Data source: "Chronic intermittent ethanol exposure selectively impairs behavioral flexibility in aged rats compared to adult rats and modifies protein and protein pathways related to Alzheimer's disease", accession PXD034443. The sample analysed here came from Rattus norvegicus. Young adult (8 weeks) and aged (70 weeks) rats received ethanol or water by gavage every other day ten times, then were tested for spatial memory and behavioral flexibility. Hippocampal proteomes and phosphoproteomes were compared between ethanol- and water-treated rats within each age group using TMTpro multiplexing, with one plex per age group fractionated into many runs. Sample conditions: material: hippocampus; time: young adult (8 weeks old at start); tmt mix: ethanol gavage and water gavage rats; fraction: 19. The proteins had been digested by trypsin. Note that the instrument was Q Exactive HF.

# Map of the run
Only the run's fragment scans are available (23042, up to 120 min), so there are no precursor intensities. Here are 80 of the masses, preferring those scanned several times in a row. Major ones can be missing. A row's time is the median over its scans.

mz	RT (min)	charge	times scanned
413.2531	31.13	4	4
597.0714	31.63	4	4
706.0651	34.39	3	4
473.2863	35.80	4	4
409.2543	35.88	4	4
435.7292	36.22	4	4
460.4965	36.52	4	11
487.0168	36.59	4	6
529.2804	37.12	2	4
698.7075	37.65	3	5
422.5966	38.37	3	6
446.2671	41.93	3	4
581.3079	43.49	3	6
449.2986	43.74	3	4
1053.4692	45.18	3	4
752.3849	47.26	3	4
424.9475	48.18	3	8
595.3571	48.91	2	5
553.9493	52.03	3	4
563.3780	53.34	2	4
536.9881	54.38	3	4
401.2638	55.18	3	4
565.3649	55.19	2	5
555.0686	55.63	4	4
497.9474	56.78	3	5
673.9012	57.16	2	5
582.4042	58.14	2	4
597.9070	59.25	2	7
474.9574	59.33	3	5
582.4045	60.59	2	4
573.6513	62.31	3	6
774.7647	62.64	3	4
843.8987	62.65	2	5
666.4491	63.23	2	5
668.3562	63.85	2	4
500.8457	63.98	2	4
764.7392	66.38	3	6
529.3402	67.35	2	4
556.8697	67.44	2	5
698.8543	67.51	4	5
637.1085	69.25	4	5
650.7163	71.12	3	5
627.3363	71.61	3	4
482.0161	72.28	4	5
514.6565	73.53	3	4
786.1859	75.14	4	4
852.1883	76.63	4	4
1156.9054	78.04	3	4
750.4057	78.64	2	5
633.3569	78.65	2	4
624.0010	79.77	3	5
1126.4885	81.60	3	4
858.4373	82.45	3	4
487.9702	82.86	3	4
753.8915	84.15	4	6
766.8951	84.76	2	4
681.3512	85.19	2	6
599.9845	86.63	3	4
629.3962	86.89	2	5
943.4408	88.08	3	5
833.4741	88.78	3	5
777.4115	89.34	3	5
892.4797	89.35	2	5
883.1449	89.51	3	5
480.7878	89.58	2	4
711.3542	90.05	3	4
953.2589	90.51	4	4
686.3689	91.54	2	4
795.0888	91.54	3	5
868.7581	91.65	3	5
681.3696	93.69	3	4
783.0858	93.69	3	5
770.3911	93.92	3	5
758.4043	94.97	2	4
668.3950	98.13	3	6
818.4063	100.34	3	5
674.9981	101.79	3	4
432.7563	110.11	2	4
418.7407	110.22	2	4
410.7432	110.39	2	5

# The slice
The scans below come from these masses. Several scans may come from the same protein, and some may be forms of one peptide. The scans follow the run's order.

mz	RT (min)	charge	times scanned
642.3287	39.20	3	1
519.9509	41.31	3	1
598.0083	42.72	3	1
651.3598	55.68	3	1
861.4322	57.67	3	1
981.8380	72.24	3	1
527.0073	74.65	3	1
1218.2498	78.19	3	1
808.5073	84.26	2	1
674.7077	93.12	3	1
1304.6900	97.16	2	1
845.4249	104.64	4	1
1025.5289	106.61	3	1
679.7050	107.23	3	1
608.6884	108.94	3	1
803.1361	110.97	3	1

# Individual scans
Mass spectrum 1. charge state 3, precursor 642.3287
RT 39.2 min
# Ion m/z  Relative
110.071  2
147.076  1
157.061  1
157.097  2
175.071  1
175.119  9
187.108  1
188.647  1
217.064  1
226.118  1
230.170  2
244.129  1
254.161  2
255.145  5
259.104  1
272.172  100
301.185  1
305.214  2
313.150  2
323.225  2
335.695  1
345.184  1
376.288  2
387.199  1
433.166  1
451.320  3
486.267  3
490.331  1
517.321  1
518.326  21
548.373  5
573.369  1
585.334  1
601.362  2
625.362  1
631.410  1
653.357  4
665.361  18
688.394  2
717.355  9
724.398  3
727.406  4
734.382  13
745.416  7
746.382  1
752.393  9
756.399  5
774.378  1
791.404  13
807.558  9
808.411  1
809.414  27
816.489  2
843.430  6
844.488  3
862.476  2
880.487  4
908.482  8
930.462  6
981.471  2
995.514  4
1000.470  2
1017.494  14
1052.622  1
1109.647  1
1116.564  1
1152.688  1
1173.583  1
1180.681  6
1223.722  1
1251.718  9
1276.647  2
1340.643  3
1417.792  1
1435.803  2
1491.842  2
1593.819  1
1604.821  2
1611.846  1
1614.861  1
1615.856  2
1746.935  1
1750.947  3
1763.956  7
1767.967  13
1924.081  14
Proposed peptide: [TMTpro]-VNM[Oxidation]SGVSSSNGVVDPR
Posterior probability: 99%
Next best: none
Source protein: Ubiquitin conjugating enzyme E2 V1 (Ube2v1l1, A0ABK0LZ33)
Interpreted peaks: y1+ 175.12, y2+ 272.17, y3+ 387.20, y4+ 486.27, y5+ 585.33, y7+ 756.40, y8+ 843.43, y9+ 930.46, y10+ 1017.49, y11+ 1116.56, y12+ 1173.58, b2+ 518.33, b3+ 665.36, b4+ 752.39, b5+ 809.41, b6+ 908.48, b7+ 995.51, b11+ 1340.64, y2-H2O+ 254.16, y2-NH3+ 255.15, y10-NH3+ 1000.47, b3-CH4SO+ 601.36, b4-CH4SO+ 688.39, b4-H2O+ 734.38, b5-CH4SO+ 745.42, b5-H2O+ 791.40, b6-CH4SO+ 844.49, b11-CH4SO+ 1276.65, a1+ 376.29, a2+ 490.33, a4+ 724.40, a6+ 880.49, int(SS-CO) 147.08, int(SS-H2O) 157.06, int(GV) 157.10, int(SS) 175.07, int(VS) 187.11, int(SGV-H2O) 226.12, int(SGV) 244.13, int(SNG) 259.10, intact tag 305.21

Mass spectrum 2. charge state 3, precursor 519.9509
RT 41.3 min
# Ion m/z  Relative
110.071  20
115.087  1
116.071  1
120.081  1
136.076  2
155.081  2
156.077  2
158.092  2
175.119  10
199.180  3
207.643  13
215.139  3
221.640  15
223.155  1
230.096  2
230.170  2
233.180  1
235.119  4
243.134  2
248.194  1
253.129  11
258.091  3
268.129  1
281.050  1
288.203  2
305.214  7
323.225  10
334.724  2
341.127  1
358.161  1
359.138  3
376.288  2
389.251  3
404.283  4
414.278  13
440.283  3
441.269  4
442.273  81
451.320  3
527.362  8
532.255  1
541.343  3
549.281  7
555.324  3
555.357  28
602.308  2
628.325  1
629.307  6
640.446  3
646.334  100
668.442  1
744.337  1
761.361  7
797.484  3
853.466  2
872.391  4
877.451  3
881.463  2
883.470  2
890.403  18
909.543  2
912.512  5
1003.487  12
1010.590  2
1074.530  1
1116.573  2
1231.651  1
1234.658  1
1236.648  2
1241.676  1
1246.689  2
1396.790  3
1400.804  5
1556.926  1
Proposed peptide: [TMTpro]-HIIEDPC[Carbamidomethyl]TLR
Posterior probability: 99%
Next best: none
Source protein: E3 ubiquitin-protein ligase HUWE1 (Huwe1, P51593)
Interpreted peaks: y1+ 175.12, y2+ 288.20, y3+ 389.25, y4+ 549.28, y5+ 646.33, y6+ 761.36, y7+ 890.40, y8+ 1003.49, y9+ 1116.57, b1+ 442.27, b1++ 221.64, b2+ 555.36, b3+ 668.44, b3++ 334.72, b4+ 797.48, b5+ 912.51, y1-NH3+ 158.09, y4-NH3+ 532.26, y5-H2O+ 628.33, y5-NH3+ 629.31, y6-NH3+ 744.34, y7-H2O+ 872.39, a1+ 414.28, a2+ 527.36, a3+ 640.45, int(TL) 215.14, int(PC[Carbamidomethyl]-CO) 230.10, int(IE) 243.13, int(PC[Carbamidomethyl]) 258.09, int(PC[Carbamidomethyl]T-H2O) 341.13, int(IED) 358.16, int(PC[Carbamidomethyl]T) 359.14, imm H 110.07, intact tag 305.21

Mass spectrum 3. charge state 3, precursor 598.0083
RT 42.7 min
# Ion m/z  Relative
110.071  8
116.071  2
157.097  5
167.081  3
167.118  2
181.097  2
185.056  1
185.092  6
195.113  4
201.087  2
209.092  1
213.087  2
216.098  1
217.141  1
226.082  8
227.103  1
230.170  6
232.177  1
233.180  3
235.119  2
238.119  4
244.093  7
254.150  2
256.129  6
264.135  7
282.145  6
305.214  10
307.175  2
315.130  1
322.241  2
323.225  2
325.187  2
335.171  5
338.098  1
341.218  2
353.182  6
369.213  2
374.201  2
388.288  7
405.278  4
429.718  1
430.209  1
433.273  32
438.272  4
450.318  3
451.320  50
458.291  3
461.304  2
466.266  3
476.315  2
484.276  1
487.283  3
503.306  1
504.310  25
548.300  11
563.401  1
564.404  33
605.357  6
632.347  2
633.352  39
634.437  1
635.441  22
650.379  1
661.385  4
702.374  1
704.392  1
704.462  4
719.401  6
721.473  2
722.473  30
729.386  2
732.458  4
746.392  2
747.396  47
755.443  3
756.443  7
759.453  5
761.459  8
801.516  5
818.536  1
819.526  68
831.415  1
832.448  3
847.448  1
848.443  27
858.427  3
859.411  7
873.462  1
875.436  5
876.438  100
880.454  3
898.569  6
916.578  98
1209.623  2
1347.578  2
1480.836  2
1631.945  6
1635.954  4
Proposed peptide: [TMTpro]-QAENEPPSALK[TMTpro]
Posterior probability: 99%
Next best: none
Source protein: Secretogranin-2 (Scg2, P10362)
Interpreted peaks: y1+ 451.32, y2+ 564.40, y3+ 635.44, y4+ 722.47, y5+ 819.53, y6+ 916.58, b1+ 433.27, b2+ 504.31, b3+ 633.35, b4+ 747.40, b5+ 876.44, y4-H2O+ 704.46, y5-H2O+ 801.52, y6-H2O+ 898.57, b2-NH3+ 487.28, b4-H2O+ 729.39, b5-H2O+ 858.43, b5-NH3+ 859.41, a1+ 405.28, a2+ 476.32, a3+ 605.36, a4+ 719.40, a5+ 848.44, int(PS-CO) 157.10, int(PS-H2O) 167.08, int(PP-CO) 167.12, int(PS) 185.09, int(PP) 195.11, int(AE) 201.09, int(EP-H2O) 209.09, int(EN-CO) 216.10, int(EN-H2O) 226.08, int(EP) 227.10, int(PSA-H2O) 238.12, int(EN) 244.09, int(PSA) 256.13, int(PPS-H2O) 264.14, int(PPS) 282.15, int(AEN) 315.13, int(PPSA) 353.18, int(PSAL) 369.21, int(PPSAL) 466.27, intact tag 305.21

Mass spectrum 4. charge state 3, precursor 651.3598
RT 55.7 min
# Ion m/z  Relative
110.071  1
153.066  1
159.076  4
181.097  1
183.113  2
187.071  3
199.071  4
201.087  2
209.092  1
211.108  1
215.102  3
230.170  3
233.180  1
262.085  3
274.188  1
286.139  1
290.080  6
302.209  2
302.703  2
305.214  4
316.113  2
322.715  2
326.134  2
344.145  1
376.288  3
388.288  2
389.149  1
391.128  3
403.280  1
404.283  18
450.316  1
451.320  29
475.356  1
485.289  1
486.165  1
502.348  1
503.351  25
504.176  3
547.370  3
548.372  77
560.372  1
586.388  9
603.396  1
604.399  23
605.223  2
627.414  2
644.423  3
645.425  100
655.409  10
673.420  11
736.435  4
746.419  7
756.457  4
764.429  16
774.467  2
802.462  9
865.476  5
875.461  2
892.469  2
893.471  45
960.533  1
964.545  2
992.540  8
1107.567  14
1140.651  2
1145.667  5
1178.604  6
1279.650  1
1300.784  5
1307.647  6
Proposed peptide: [TMTpro]-VVTC[Carbamidomethyl]EVDAEPPK[TMTpro]
Posterior probability: 99%
Next best: none
Source protein: Catechol-O-methyltransferase domain containing 1 (Predicted), isoform CRA_b (Comtd1_predicted, A6KKT6)
Interpreted peaks: y1+ 451.32, y2+ 548.37, y3+ 645.43, y4+ 774.47, y6+ 960.53, b1+ 404.28, b2+ 503.35, b3+ 604.40, b4+ 764.43, b5+ 893.47, b6+ 992.54, b7+ 1107.57, b8+ 1178.60, b9+ 1307.65, y3-H2O+ 627.41, y4-H2O+ 756.46, b3-H2O+ 586.39, b4-H2O+ 746.42, b5-H2O+ 875.46, a1+ 376.29, a2+ 475.36, a4+ 736.44, a5+ 865.48, a6+ 964.55, a9+ 1279.65, int(DA-CO) 159.08, int(DA) 187.07, int(AE) 201.09, int(VD) 215.10, int(TC[Carbamidomethyl]) 262.09, int(VDA) 286.14, int(C[Carbamidomethyl]E) 290.08, int(DAE) 316.11, int(EVD-H2O) 326.13, int(EVD) 344.15, int(C[Carbamidomethyl]EV) 389.15, int(TC[Carbamidomethyl]E) 391.13, int(C[Carbamidomethyl]EVD) 504.18, intact tag 305.21

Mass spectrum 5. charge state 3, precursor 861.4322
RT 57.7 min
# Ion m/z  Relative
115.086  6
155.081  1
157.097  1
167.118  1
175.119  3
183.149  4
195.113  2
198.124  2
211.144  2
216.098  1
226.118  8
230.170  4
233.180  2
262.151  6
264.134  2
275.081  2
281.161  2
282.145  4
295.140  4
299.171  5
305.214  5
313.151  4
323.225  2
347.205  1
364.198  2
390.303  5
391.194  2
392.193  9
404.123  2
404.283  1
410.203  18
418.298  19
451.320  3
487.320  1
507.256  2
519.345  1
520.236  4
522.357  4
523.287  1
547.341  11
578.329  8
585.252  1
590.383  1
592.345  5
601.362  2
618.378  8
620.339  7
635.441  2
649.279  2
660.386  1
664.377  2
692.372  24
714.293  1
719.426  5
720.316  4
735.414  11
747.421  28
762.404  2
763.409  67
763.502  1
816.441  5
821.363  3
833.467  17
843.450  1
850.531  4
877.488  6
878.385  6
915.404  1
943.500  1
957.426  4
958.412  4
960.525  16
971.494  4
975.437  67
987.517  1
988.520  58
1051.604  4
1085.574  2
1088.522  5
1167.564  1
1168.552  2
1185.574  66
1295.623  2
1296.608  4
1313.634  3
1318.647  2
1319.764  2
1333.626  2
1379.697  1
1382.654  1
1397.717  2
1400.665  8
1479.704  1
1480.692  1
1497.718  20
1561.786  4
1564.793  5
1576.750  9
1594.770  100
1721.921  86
Proposed peptide: [TMTpro]-LC[Carbamidomethyl]NAPQPPSQPLPGTAEEESR
Posterior probability: 99%
Next best: none
Source protein: Echinoderm microtubule-associated protein-like 4 (Eml4, A0A0G2K2Z0)
Interpreted peaks: y1+ 175.12, y2+ 262.15, y3+ 391.19, y4+ 520.24, y5+ 649.28, y6+ 720.32, y7+ 821.36, y8+ 878.39, y9+ 975.44, y10+ 1088.52, y11+ 1185.57, y12+ 1313.63, y13+ 1400.67, y14+ 1497.72, y15+ 1594.77, b1+ 418.30, b2+ 578.33, b3+ 692.37, b4+ 763.41, b6+ 988.52, b7+ 1085.57, b10+ 1397.72, y9-H2O+ 957.43, y9-NH3+ 958.41, y11-H2O+ 1167.56, y11-NH3+ 1168.55, y12-H2O+ 1295.62, y12-NH3+ 1296.61, y13-H2O+ 1382.65, y14-H2O+ 1479.70, y14-NH3+ 1480.69, y15-H2O+ 1576.75, b6-NH3+ 971.49, b10-H2O+ 1379.70, a1+ 390.30, a3+ 664.38, a4+ 735.41, a6+ 960.53, int(PG) 155.08, int(PP-CO) 167.12, int(PL-CO) 183.15, int(PP) 195.11, int(PQ-CO) 198.12, int(PL) 211.14, int(SQ) 216.10, int(PQ) 226.12, int(PPS-H2O) 264.13, int(C[Carbamidomethyl]N) 275.08, int(PPS) 282.15, int(PSQ-H2O) 295.14, int(PSQ) 313.15, int(QPPS) 410.20, int(PQPPS) 507.26, int(PSQPL) 523.29, int(PGTAEE) 585.25, int(PPSQPL) 620.34, intact tag 305.21

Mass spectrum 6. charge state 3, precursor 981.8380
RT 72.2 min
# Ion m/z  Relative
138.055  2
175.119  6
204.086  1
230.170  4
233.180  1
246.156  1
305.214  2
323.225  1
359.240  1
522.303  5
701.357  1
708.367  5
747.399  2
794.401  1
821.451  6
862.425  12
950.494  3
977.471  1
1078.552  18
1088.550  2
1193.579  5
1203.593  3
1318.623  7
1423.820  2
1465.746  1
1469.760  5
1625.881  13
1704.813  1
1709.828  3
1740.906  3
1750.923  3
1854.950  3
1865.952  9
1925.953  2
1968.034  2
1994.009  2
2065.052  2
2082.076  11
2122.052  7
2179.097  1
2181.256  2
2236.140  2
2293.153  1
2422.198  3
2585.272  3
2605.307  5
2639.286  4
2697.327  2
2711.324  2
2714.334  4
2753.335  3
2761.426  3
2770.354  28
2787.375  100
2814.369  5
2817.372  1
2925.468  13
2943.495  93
Proposed peptide: [TMTpro]-Q[Ammonia-loss]APYDNLNDK[TMTpro]DQELGEYLAR
Posterior probability: 70%
Next best: other - 30%
Source protein: Secretogranin-2 (Scg2, P10362), if the peptide is right
Interpreted peaks: y1+ 175.12, y2+ 246.16, y3+ 359.24, y4+ 522.30, y6+ 708.37, y7+ 821.45, y8+ 950.49, y9+ 1078.55, y10+ 1193.58, y11+ 1625.88, y12+ 1740.91, y13+ 1854.95, y14+ 1968.03, y15+ 2082.08, b4+ 747.40, b5+ 862.43, b8+ 1203.59, b9+ 1318.62, b10+ 1750.92, b11+ 1865.95, b12+ 1994.01, b14+ 2236.14, b15+ 2293.15, b16+ 2422.20, b17+ 2585.27, y15-NH3+ 2065.05, y16-H2O+ 2179.10, parent+ 2943.50, intact tag 305.21

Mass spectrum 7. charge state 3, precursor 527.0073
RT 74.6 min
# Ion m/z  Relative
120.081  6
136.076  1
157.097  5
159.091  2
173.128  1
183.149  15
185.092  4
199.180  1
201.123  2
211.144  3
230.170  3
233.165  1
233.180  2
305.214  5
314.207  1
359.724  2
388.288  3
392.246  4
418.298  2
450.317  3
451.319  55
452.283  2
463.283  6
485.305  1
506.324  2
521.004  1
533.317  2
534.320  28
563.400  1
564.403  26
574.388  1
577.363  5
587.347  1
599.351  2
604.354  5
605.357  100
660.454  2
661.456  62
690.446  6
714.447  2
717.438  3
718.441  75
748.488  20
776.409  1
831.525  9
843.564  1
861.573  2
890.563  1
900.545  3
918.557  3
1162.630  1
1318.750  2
Proposed peptide: [TMTpro]-SAAALLSPIK[TMTpro]
Posterior probability: 99%
Next best: none
Source protein: Ankyrin-3 (Ank3, O70511)
Interpreted peaks: y1+ 451.32, y2+ 564.40, y3+ 661.46, y4+ 748.49, y5+ 861.57, b1+ 392.25, b2+ 463.28, b3+ 534.32, b4+ 605.36, b5+ 718.44, b6+ 831.53, b7+ 918.56, y5-H2O+ 843.56, b4-H2O+ 587.35, b7-H2O+ 900.55, a3+ 506.32, a4+ 577.36, a5+ 690.45, a7+ 890.56, parent-H2O+++ 521.00, int(SP-CO) 157.10, int(LS-CO) 173.13, int(PI-CO) 183.15, int(SP) 185.09, int(LS) 201.12, int(PI) 211.14, int(LLS) 314.21, intact tag 305.21

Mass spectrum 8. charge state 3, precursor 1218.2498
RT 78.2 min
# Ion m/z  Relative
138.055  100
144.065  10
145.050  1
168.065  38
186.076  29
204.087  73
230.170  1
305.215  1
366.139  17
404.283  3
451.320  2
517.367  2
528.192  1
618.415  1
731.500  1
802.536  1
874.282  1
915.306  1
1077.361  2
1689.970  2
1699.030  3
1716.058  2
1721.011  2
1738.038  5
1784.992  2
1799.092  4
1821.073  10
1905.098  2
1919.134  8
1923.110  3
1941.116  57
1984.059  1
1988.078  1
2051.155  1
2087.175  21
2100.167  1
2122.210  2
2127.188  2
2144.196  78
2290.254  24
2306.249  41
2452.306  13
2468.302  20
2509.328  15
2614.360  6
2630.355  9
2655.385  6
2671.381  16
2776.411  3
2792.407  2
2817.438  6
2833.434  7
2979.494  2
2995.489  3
Proposed peptide: no confident match

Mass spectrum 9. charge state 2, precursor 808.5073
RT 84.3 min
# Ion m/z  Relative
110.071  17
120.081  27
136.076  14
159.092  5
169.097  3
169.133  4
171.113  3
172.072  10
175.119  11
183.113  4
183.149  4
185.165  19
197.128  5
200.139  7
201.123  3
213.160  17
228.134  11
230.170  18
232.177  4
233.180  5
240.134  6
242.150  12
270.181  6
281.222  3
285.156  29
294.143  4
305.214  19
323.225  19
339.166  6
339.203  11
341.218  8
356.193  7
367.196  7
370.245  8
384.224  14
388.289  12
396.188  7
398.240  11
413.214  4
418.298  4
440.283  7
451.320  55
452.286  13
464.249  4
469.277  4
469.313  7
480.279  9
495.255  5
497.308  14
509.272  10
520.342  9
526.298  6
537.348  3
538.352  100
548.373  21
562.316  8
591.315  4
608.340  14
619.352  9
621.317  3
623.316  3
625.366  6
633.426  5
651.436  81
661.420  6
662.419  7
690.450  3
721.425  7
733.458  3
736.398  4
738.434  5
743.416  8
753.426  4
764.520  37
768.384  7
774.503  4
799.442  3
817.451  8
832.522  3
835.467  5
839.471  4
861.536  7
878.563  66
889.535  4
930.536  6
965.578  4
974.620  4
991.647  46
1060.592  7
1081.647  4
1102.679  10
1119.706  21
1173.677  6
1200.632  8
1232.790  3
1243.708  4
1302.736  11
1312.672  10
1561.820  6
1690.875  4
Proposed peptide: VLGNLQLNLLSK[TMTpro]
Posterior probability: 99%
Next best: none
Source protein: Exocyst complex component 7 (Exoc7, O54922)
Interpreted peaks: y1+ 451.32, y2+ 538.35, y3+ 651.44, y4+ 764.52, y5+ 878.56, y6+ 991.65, y7+ 1119.71, y8+ 1232.79, b2+ 213.16, b3+ 270.18, b4+ 384.22, b5+ 497.31, b6+ 625.37, b9+ 965.58, y2-H2O+ 520.34, y3-H2O+ 633.43, y5-NH3+ 861.54, y6-NH3+ 974.62, y7-NH3+ 1102.68, b4-NH3+ 367.20, b5-NH3+ 480.28, b6-NH3+ 608.34, b7-NH3+ 721.43, b8-NH3+ 835.47, a2+ 185.17, a5+ 469.31, int(LG) 171.11, int(GN) 172.07, int(LS-H2O) 183.11, int(NL-CO) 200.14, int(LS) 201.12, int(NL) 228.13, int(LQ) 242.15, int(LGN) 285.16, int(LNL) 341.22, int(NLQ) 356.19, int(LGNL) 398.24, int(GNLQ) 413.21, int(NLQL) 469.28, intact tag 305.21

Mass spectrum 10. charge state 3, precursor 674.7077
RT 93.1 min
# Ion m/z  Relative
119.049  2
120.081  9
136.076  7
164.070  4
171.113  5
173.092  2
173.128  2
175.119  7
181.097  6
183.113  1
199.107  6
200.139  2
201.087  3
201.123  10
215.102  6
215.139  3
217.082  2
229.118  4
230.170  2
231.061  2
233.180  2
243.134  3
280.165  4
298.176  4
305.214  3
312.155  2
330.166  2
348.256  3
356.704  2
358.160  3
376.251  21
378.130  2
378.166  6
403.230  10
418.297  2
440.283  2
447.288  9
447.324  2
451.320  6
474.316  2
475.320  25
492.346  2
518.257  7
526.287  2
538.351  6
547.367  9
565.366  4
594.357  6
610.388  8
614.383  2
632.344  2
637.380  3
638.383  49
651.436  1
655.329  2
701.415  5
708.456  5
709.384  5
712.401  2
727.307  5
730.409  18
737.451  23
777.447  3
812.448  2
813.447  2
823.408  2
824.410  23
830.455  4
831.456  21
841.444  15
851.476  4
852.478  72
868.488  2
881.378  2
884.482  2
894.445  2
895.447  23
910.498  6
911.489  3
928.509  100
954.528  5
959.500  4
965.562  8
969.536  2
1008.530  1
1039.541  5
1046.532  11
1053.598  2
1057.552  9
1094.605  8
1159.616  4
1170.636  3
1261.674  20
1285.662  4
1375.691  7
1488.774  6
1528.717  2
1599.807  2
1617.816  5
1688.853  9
Proposed peptide: no confident match

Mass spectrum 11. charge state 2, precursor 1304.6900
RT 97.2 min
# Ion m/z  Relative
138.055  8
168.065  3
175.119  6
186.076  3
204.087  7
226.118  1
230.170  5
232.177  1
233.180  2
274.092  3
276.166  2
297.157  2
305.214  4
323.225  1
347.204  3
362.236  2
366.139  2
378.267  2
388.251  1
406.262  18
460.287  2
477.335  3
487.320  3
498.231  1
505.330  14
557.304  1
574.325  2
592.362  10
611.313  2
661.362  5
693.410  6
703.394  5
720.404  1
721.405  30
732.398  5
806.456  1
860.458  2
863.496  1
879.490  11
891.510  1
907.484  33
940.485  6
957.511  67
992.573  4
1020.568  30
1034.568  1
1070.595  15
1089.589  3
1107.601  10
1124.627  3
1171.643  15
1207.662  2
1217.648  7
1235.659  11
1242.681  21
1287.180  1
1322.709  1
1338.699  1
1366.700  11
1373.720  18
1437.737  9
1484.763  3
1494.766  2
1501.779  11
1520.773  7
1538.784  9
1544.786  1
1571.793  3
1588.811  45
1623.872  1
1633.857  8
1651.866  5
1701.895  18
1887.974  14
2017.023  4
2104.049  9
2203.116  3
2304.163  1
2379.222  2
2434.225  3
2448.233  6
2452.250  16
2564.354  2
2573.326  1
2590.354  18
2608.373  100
Proposed peptide: [TMTpro]-TVSEWISQMATLPQASNLATR
Posterior probability: 99%
Next best: none
Source protein: E3 ubiquitin-protein ligase HUWE1 (Huwe1, P51593)
Interpreted peaks: y1+ 175.12, y2+ 276.17, y3+ 347.20, y4+ 460.29, y5+ 574.33, y6+ 661.36, y7+ 732.40, y8+ 860.46, y9+ 957.51, y10+ 1070.60, y11+ 1171.64, y12+ 1242.68, y13+ 1373.72, y14+ 1501.78, y15+ 1588.81, y16+ 1701.90, y17+ 1887.97, y18+ 2017.02, y19+ 2104.05, y20+ 2203.12, b1+ 406.26, b2+ 505.33, b3+ 592.36, b4+ 721.41, b5+ 907.48, b6+ 1020.57, b7+ 1107.60, b8+ 1235.66, b9+ 1366.70, b10+ 1437.74, b11+ 1538.78, b12+ 1651.87, y5-NH3+ 557.30, y9-NH3+ 940.49, y14-NH3+ 1484.76, y15-NH3+ 1571.79, b2-H2O+ 487.32, b4-H2O+ 703.39, b7-H2O+ 1089.59, b8-H2O+ 1217.65, b11-H2O+ 1520.77, b12-H2O+ 1633.86, a1+ 378.27, a2+ 477.34, a4+ 693.41, a5+ 879.49, a6+ 992.57, a8+ 1207.66, a9+ 1338.70, a12+ 1623.87, parent+ 2608.37, int(PQ) 226.12, int(PQA) 297.16, int(PQASN) 498.23, int(PQASNL) 611.31, intact tag 305.21

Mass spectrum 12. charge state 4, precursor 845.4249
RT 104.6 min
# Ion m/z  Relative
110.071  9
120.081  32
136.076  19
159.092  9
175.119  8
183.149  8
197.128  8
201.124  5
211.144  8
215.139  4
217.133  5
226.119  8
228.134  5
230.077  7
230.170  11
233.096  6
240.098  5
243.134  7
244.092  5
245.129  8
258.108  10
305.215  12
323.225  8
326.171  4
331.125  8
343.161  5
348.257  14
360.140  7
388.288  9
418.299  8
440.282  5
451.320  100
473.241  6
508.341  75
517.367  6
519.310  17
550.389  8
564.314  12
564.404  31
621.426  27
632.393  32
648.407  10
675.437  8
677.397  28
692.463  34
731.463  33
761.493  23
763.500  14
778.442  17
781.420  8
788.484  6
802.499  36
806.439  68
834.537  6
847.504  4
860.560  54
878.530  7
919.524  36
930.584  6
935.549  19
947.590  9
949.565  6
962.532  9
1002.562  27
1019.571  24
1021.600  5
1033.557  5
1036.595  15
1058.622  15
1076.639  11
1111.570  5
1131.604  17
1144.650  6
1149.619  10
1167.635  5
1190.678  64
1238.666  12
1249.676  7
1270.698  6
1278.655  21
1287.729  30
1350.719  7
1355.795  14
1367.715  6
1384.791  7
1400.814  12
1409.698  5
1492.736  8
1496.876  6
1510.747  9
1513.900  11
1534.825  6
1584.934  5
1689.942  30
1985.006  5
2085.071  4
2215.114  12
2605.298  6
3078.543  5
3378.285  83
Proposed peptide: [TMTpro]-MAGIEITEEMTMEQLEAMTGGEQLK[TMTpro]
Posterior probability: 99%
Next best: none
Source protein: THO complex subunit 2 (Thoc2, A0A0G2K8V3)
Interpreted peaks: y1+ 451.32, y2+ 564.40, y3+ 692.46, y5+ 878.53, y6+ 935.55, y7+ 1036.60, y8+ 1167.64, y9+ 1238.67, y10+ 1367.72, b3+ 564.31, b4+ 677.40, b5+ 806.44, b6+ 919.52, b8+ 1149.62, b9+ 1278.66, b10+ 1409.70, b11+ 1510.75, y3-NH3+ 675.44, y7-NH3+ 1019.57, b7-H2O+ 1002.56, b8-H2O+ 1131.60, b11-H2O+ 1492.74, a5+ 778.44, int(GGE) 244.09, int(TEE) 360.14, intact tag 305.22

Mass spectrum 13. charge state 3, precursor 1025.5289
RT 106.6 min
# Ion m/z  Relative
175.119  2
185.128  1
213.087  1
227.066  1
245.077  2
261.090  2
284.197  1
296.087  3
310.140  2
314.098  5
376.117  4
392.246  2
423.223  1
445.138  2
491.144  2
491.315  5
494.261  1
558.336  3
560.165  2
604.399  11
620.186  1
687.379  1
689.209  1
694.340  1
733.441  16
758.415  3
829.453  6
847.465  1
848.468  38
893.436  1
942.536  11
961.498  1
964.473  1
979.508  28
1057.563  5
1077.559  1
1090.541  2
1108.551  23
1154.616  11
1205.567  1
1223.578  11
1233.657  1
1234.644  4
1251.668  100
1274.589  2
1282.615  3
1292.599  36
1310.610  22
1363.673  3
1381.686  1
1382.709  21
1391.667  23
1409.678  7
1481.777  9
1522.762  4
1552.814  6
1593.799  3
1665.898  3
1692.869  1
Proposed peptide: [TMTpro]-SVLEDMEDSVLAVMPPDIAAEAQALR
Posterior probability: 99%
Next best: none
Source protein: E3 ubiquitin-protein ligase HUWE1 (Huwe1, P51593)
Interpreted peaks: y1+ 175.12, y5+ 558.34, y6+ 687.38, y7+ 758.42, y8+ 829.45, y9+ 942.54, y10+ 1057.56, y11+ 1154.62, y12+ 1251.67, y13+ 1382.71, y14+ 1481.78, y15+ 1552.81, y16+ 1665.90, b1+ 392.25, b2+ 491.32, b3+ 604.40, b4+ 733.44, b5+ 848.47, b6+ 979.51, b7+ 1108.55, b8+ 1223.58, b9+ 1310.61, b10+ 1409.68, b11+ 1522.76, b12+ 1593.80, b13+ 1692.87, y12-H2O+ 1233.66, y12-NH3+ 1234.64, b6-H2O+ 961.50, b7-H2O+ 1090.54, b8-H2O+ 1205.57, b9-H2O+ 1292.60, b10-H2O+ 1391.67, a9+ 1282.62, a10+ 1381.69, int(LA) 185.13, int(PD) 213.09, int(ED-H2O) 227.07, int(ED) 245.08, int(ME) 261.09, int(VLA) 284.20, int(PPD) 310.14, int(EDM) 376.12, int(PPDI) 423.22, int(DMED) 491.14, int(PPDIA) 494.26

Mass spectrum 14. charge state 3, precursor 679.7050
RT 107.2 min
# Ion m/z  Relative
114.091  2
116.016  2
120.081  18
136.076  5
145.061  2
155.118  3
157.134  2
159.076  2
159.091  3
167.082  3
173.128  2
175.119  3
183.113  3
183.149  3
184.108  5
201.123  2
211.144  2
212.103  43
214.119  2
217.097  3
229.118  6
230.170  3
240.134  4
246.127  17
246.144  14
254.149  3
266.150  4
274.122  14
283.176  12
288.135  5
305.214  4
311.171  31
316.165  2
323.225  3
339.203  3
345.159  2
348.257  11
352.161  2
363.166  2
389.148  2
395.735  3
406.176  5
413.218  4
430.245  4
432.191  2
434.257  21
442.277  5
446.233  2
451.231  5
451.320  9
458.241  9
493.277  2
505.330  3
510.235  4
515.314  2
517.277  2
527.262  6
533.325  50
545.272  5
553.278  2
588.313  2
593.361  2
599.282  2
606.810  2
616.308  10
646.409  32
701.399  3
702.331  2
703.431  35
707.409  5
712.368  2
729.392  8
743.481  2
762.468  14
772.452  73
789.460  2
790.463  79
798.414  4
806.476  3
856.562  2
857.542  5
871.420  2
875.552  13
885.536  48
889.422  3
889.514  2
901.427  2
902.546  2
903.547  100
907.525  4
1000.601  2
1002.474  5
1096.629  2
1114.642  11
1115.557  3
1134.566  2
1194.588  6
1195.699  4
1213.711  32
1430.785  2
Proposed peptide: [TMTpro]-EVLGSLPNVFSALC[Carbamidomethyl]LN
Posterior probability: 99%
Next best: none
Source protein: E3 ubiquitin-protein ligase HUWE1 (Huwe1, P51593)
Interpreted peaks: y2+ 246.14, y3+ 406.18, y10+ 1134.57, b1+ 434.26, b2+ 533.33, b3+ 646.41, b4+ 703.43, b5+ 790.46, b6+ 903.55, b7+ 1000.60, b8+ 1114.64, b9+ 1213.71, y2-NH3+ 229.12, y3-NH3+ 389.15, b2-H2O+ 515.31, b5-H2O+ 772.45, b6-H2O+ 885.54, b8-H2O+ 1096.63, b9-H2O+ 1195.70, b11-NH3+ 1430.79, a2+ 505.33, a5+ 762.47, a6+ 875.55, int(GS) 145.06, int(SA) 159.08, int(SL-CO) 173.13, int(SL-H2O) 183.11, int(LP-CO) 183.15, int(PN-CO) 184.11, int(SL) 201.12, int(LP) 211.14, int(PN) 212.10, int(NV) 214.12, int(LC[Carbamidomethyl]-CO) 246.13, int(LC[Carbamidomethyl]) 274.12, int(PNV) 311.17, int(ALC[Carbamidomethyl]) 345.16, int(SALC[Carbamidomethyl]) 432.19, int(PNVF) 458.24, int(PNVFS) 545.27, int(PNVFSA) 616.31, imm F 120.08, intact tag 305.21

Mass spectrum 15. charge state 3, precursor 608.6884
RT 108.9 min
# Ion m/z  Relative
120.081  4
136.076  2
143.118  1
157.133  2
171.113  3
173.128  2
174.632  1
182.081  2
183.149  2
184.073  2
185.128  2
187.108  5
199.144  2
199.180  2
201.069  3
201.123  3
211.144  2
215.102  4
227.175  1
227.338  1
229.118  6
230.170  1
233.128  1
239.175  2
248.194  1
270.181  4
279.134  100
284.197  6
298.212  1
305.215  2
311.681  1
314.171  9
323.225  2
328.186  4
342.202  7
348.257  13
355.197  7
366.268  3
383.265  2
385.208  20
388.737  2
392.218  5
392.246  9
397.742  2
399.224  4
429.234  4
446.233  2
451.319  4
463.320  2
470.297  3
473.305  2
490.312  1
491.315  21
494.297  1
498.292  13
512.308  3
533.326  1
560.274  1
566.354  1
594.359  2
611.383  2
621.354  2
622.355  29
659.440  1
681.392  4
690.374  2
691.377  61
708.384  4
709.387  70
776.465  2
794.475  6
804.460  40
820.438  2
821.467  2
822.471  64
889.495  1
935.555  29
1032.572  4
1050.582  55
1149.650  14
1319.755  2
Proposed peptide: [TMTpro]-SVMSIIDVVAILPY
Posterior probability: 95%
Next best: none
Source protein: A-type voltage-gated potassium channel KCND2 (Kcnd2, Q63881)
Interpreted peaks: y1+ 182.08, y2+ 279.13, y3+ 392.22, y8+ 889.50, b1+ 392.25, b2+ 491.32, b3+ 622.36, b4+ 709.39, b5+ 822.47, b6+ 935.56, b7+ 1050.58, b8+ 1149.65, b10+ 1319.76, b2-H2O+ 473.31, b4-H2O+ 691.38, b5-H2O+ 804.46, b7-H2O+ 1032.57, a2+ 463.32, a3+ 594.36, a4+ 681.39, a5+ 794.48, int(VA-CO) 143.12, int(AI-CO) 157.13, int(VA) 171.11, int(SI-CO) 173.13, int(LP-CO) 183.15, int(AI) 185.13, int(DV-CO) 187.11, int(VV) 199.14, int(II-CO) 199.18, int(SI) 201.12, int(LP) 211.14, int(DV) 215.10, int(II) 227.18, int(ID) 229.12, int(VVA) 270.18, int(VAI) 284.20, int(AIL) 298.21, int(DVV) 314.17, int(IDV) 328.19, int(IID) 342.20, int(VVAI) 383.27, int(DVVA) 385.21, int(SIID) 429.23, imm Y 136.08, intact tag 305.22

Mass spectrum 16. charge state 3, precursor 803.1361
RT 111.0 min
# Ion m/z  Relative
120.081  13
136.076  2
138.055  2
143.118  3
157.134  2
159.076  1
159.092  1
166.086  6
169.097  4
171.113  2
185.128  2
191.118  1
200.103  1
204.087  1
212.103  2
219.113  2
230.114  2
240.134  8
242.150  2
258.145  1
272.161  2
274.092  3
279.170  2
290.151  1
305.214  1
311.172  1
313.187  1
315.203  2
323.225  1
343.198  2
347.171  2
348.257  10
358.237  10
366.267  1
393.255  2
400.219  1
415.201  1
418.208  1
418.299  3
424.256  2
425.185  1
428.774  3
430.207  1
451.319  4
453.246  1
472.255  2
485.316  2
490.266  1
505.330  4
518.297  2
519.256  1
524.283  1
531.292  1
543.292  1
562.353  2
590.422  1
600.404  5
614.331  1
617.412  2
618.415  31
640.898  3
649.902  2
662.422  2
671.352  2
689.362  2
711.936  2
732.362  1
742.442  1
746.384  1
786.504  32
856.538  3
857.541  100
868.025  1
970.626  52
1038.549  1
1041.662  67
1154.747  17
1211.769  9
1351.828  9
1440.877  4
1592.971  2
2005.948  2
Proposed peptide: [TMTpro]-LSIPAALALGSAALGAAFATGLF
Posterior probability: 99%
Next best: none
Source protein: Catechol-O-methyltransferase domain containing 1 (Predicted), isoform CRA_b (Comtd1_predicted, A6KKT6)
Interpreted peaks: y1+ 166.09, y2+ 279.17, b1+ 418.30, b2+ 505.33, b3+ 618.42, b5+ 786.50, b6+ 857.54, b7+ 970.63, b8+ 1041.66, b9+ 1154.75, b10+ 1211.77, b13+ 1440.88, y5-H2O+ 490.27, b3-H2O+ 600.40, b12-H2O+ 1351.83, b15-H2O+ 1592.97, a3+ 590.42, int(LG-CO) 143.12, int(AL-CO) 157.13, int(SA) 159.08, int(PA) 169.10, int(LG) 171.11, int(AL) 185.13, int(AF-CO) 191.12, int(GAA) 200.10, int(SAA-H2O) 212.10, int(AF) 219.11, int(SAA) 230.11, int(PAA) 240.13, int(ALG) 242.15, int(LGS) 258.15, int(TGL) 272.16, int(AAF) 290.15, int(AALG) 313.19, int(SAAL) 343.20, int(GAAF) 347.17, int(PAALA) 424.26, imm F 120.08, intact tag 305.21

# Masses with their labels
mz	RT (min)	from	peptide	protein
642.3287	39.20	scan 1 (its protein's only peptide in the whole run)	[TMTpro]-VNM[Oxidation]SGVSSSNGVVDPR	Ube2v1l1 (rests on one peptide)
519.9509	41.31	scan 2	[TMTpro]-HIIEDPC[Carbamidomethyl]TLR	Huwe1
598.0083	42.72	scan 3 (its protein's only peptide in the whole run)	[TMTpro]-QAENEPPSALK[TMTpro]	Scg2 (rests on one peptide)
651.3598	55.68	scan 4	[TMTpro]-VVTC[Carbamidomethyl]EVDAEPPK[TMTpro]	Catechol-O-methyltransferase domain containing 1 (Predicted), isoform CRA_b (A6KKT6)
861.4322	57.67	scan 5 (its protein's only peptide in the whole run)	[TMTpro]-LC[Carbamidomethyl]NAPQPPSQPLPGTAEEESR	Eml4 (rests on one peptide)
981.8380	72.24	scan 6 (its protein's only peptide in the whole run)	[TMTpro]-Q[Ammonia-loss]APYDNLNDK[TMTpro]DQELGEYLAR (uncertain)	Scg2, if the peptide is right (rests on one peptide)
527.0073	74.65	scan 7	[TMTpro]-SAAALLSPIK[TMTpro]	Ank3
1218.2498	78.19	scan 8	unknown	-
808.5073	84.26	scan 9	VLGNLQLNLLSK[TMTpro]	Exoc7
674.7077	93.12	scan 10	unknown	-
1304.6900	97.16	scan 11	[TMTpro]-TVSEWISQMATLPQASNLATR	Huwe1
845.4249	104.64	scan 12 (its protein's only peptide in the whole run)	[TMTpro]-MAGIEITEEMTMEQLEAMTGGEQLK[TMTpro]	Thoc2 (rests on one peptide)
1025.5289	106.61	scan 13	[TMTpro]-SVLEDMEDSVLAVMPPDIAAEAQALR	Huwe1
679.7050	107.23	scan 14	[TMTpro]-EVLGSLPNVFSALC[Carbamidomethyl]LN	Huwe1
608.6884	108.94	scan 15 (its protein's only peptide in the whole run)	[TMTpro]-SVMSIIDVVAILPY	Kcnd2 (rests on one peptide)
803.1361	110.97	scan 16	[TMTpro]-LSIPAALALGSAALGAAFATGLF	Catechol-O-methyltransferase domain containing 1 (Predicted), isoform CRA_b (A6KKT6)

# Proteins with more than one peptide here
- Scans 2, 11, 13 and 14: 4 peptides of E3 ubiquitin-protein ligase HUWE1 (Huwe1, P51593). These scans cover residues 675-690, 1585-1605, 1902-1911 and 3149-3174 of its 4454 residues.
- Scans 4 and 16: 2 peptides of Catechol-O-methyltransferase domain containing 1 (Predicted), isoform CRA_b (Comtd1_predicted, A6KKT6). These scans cover residues 8-30 and 130-141 of its 167 residues.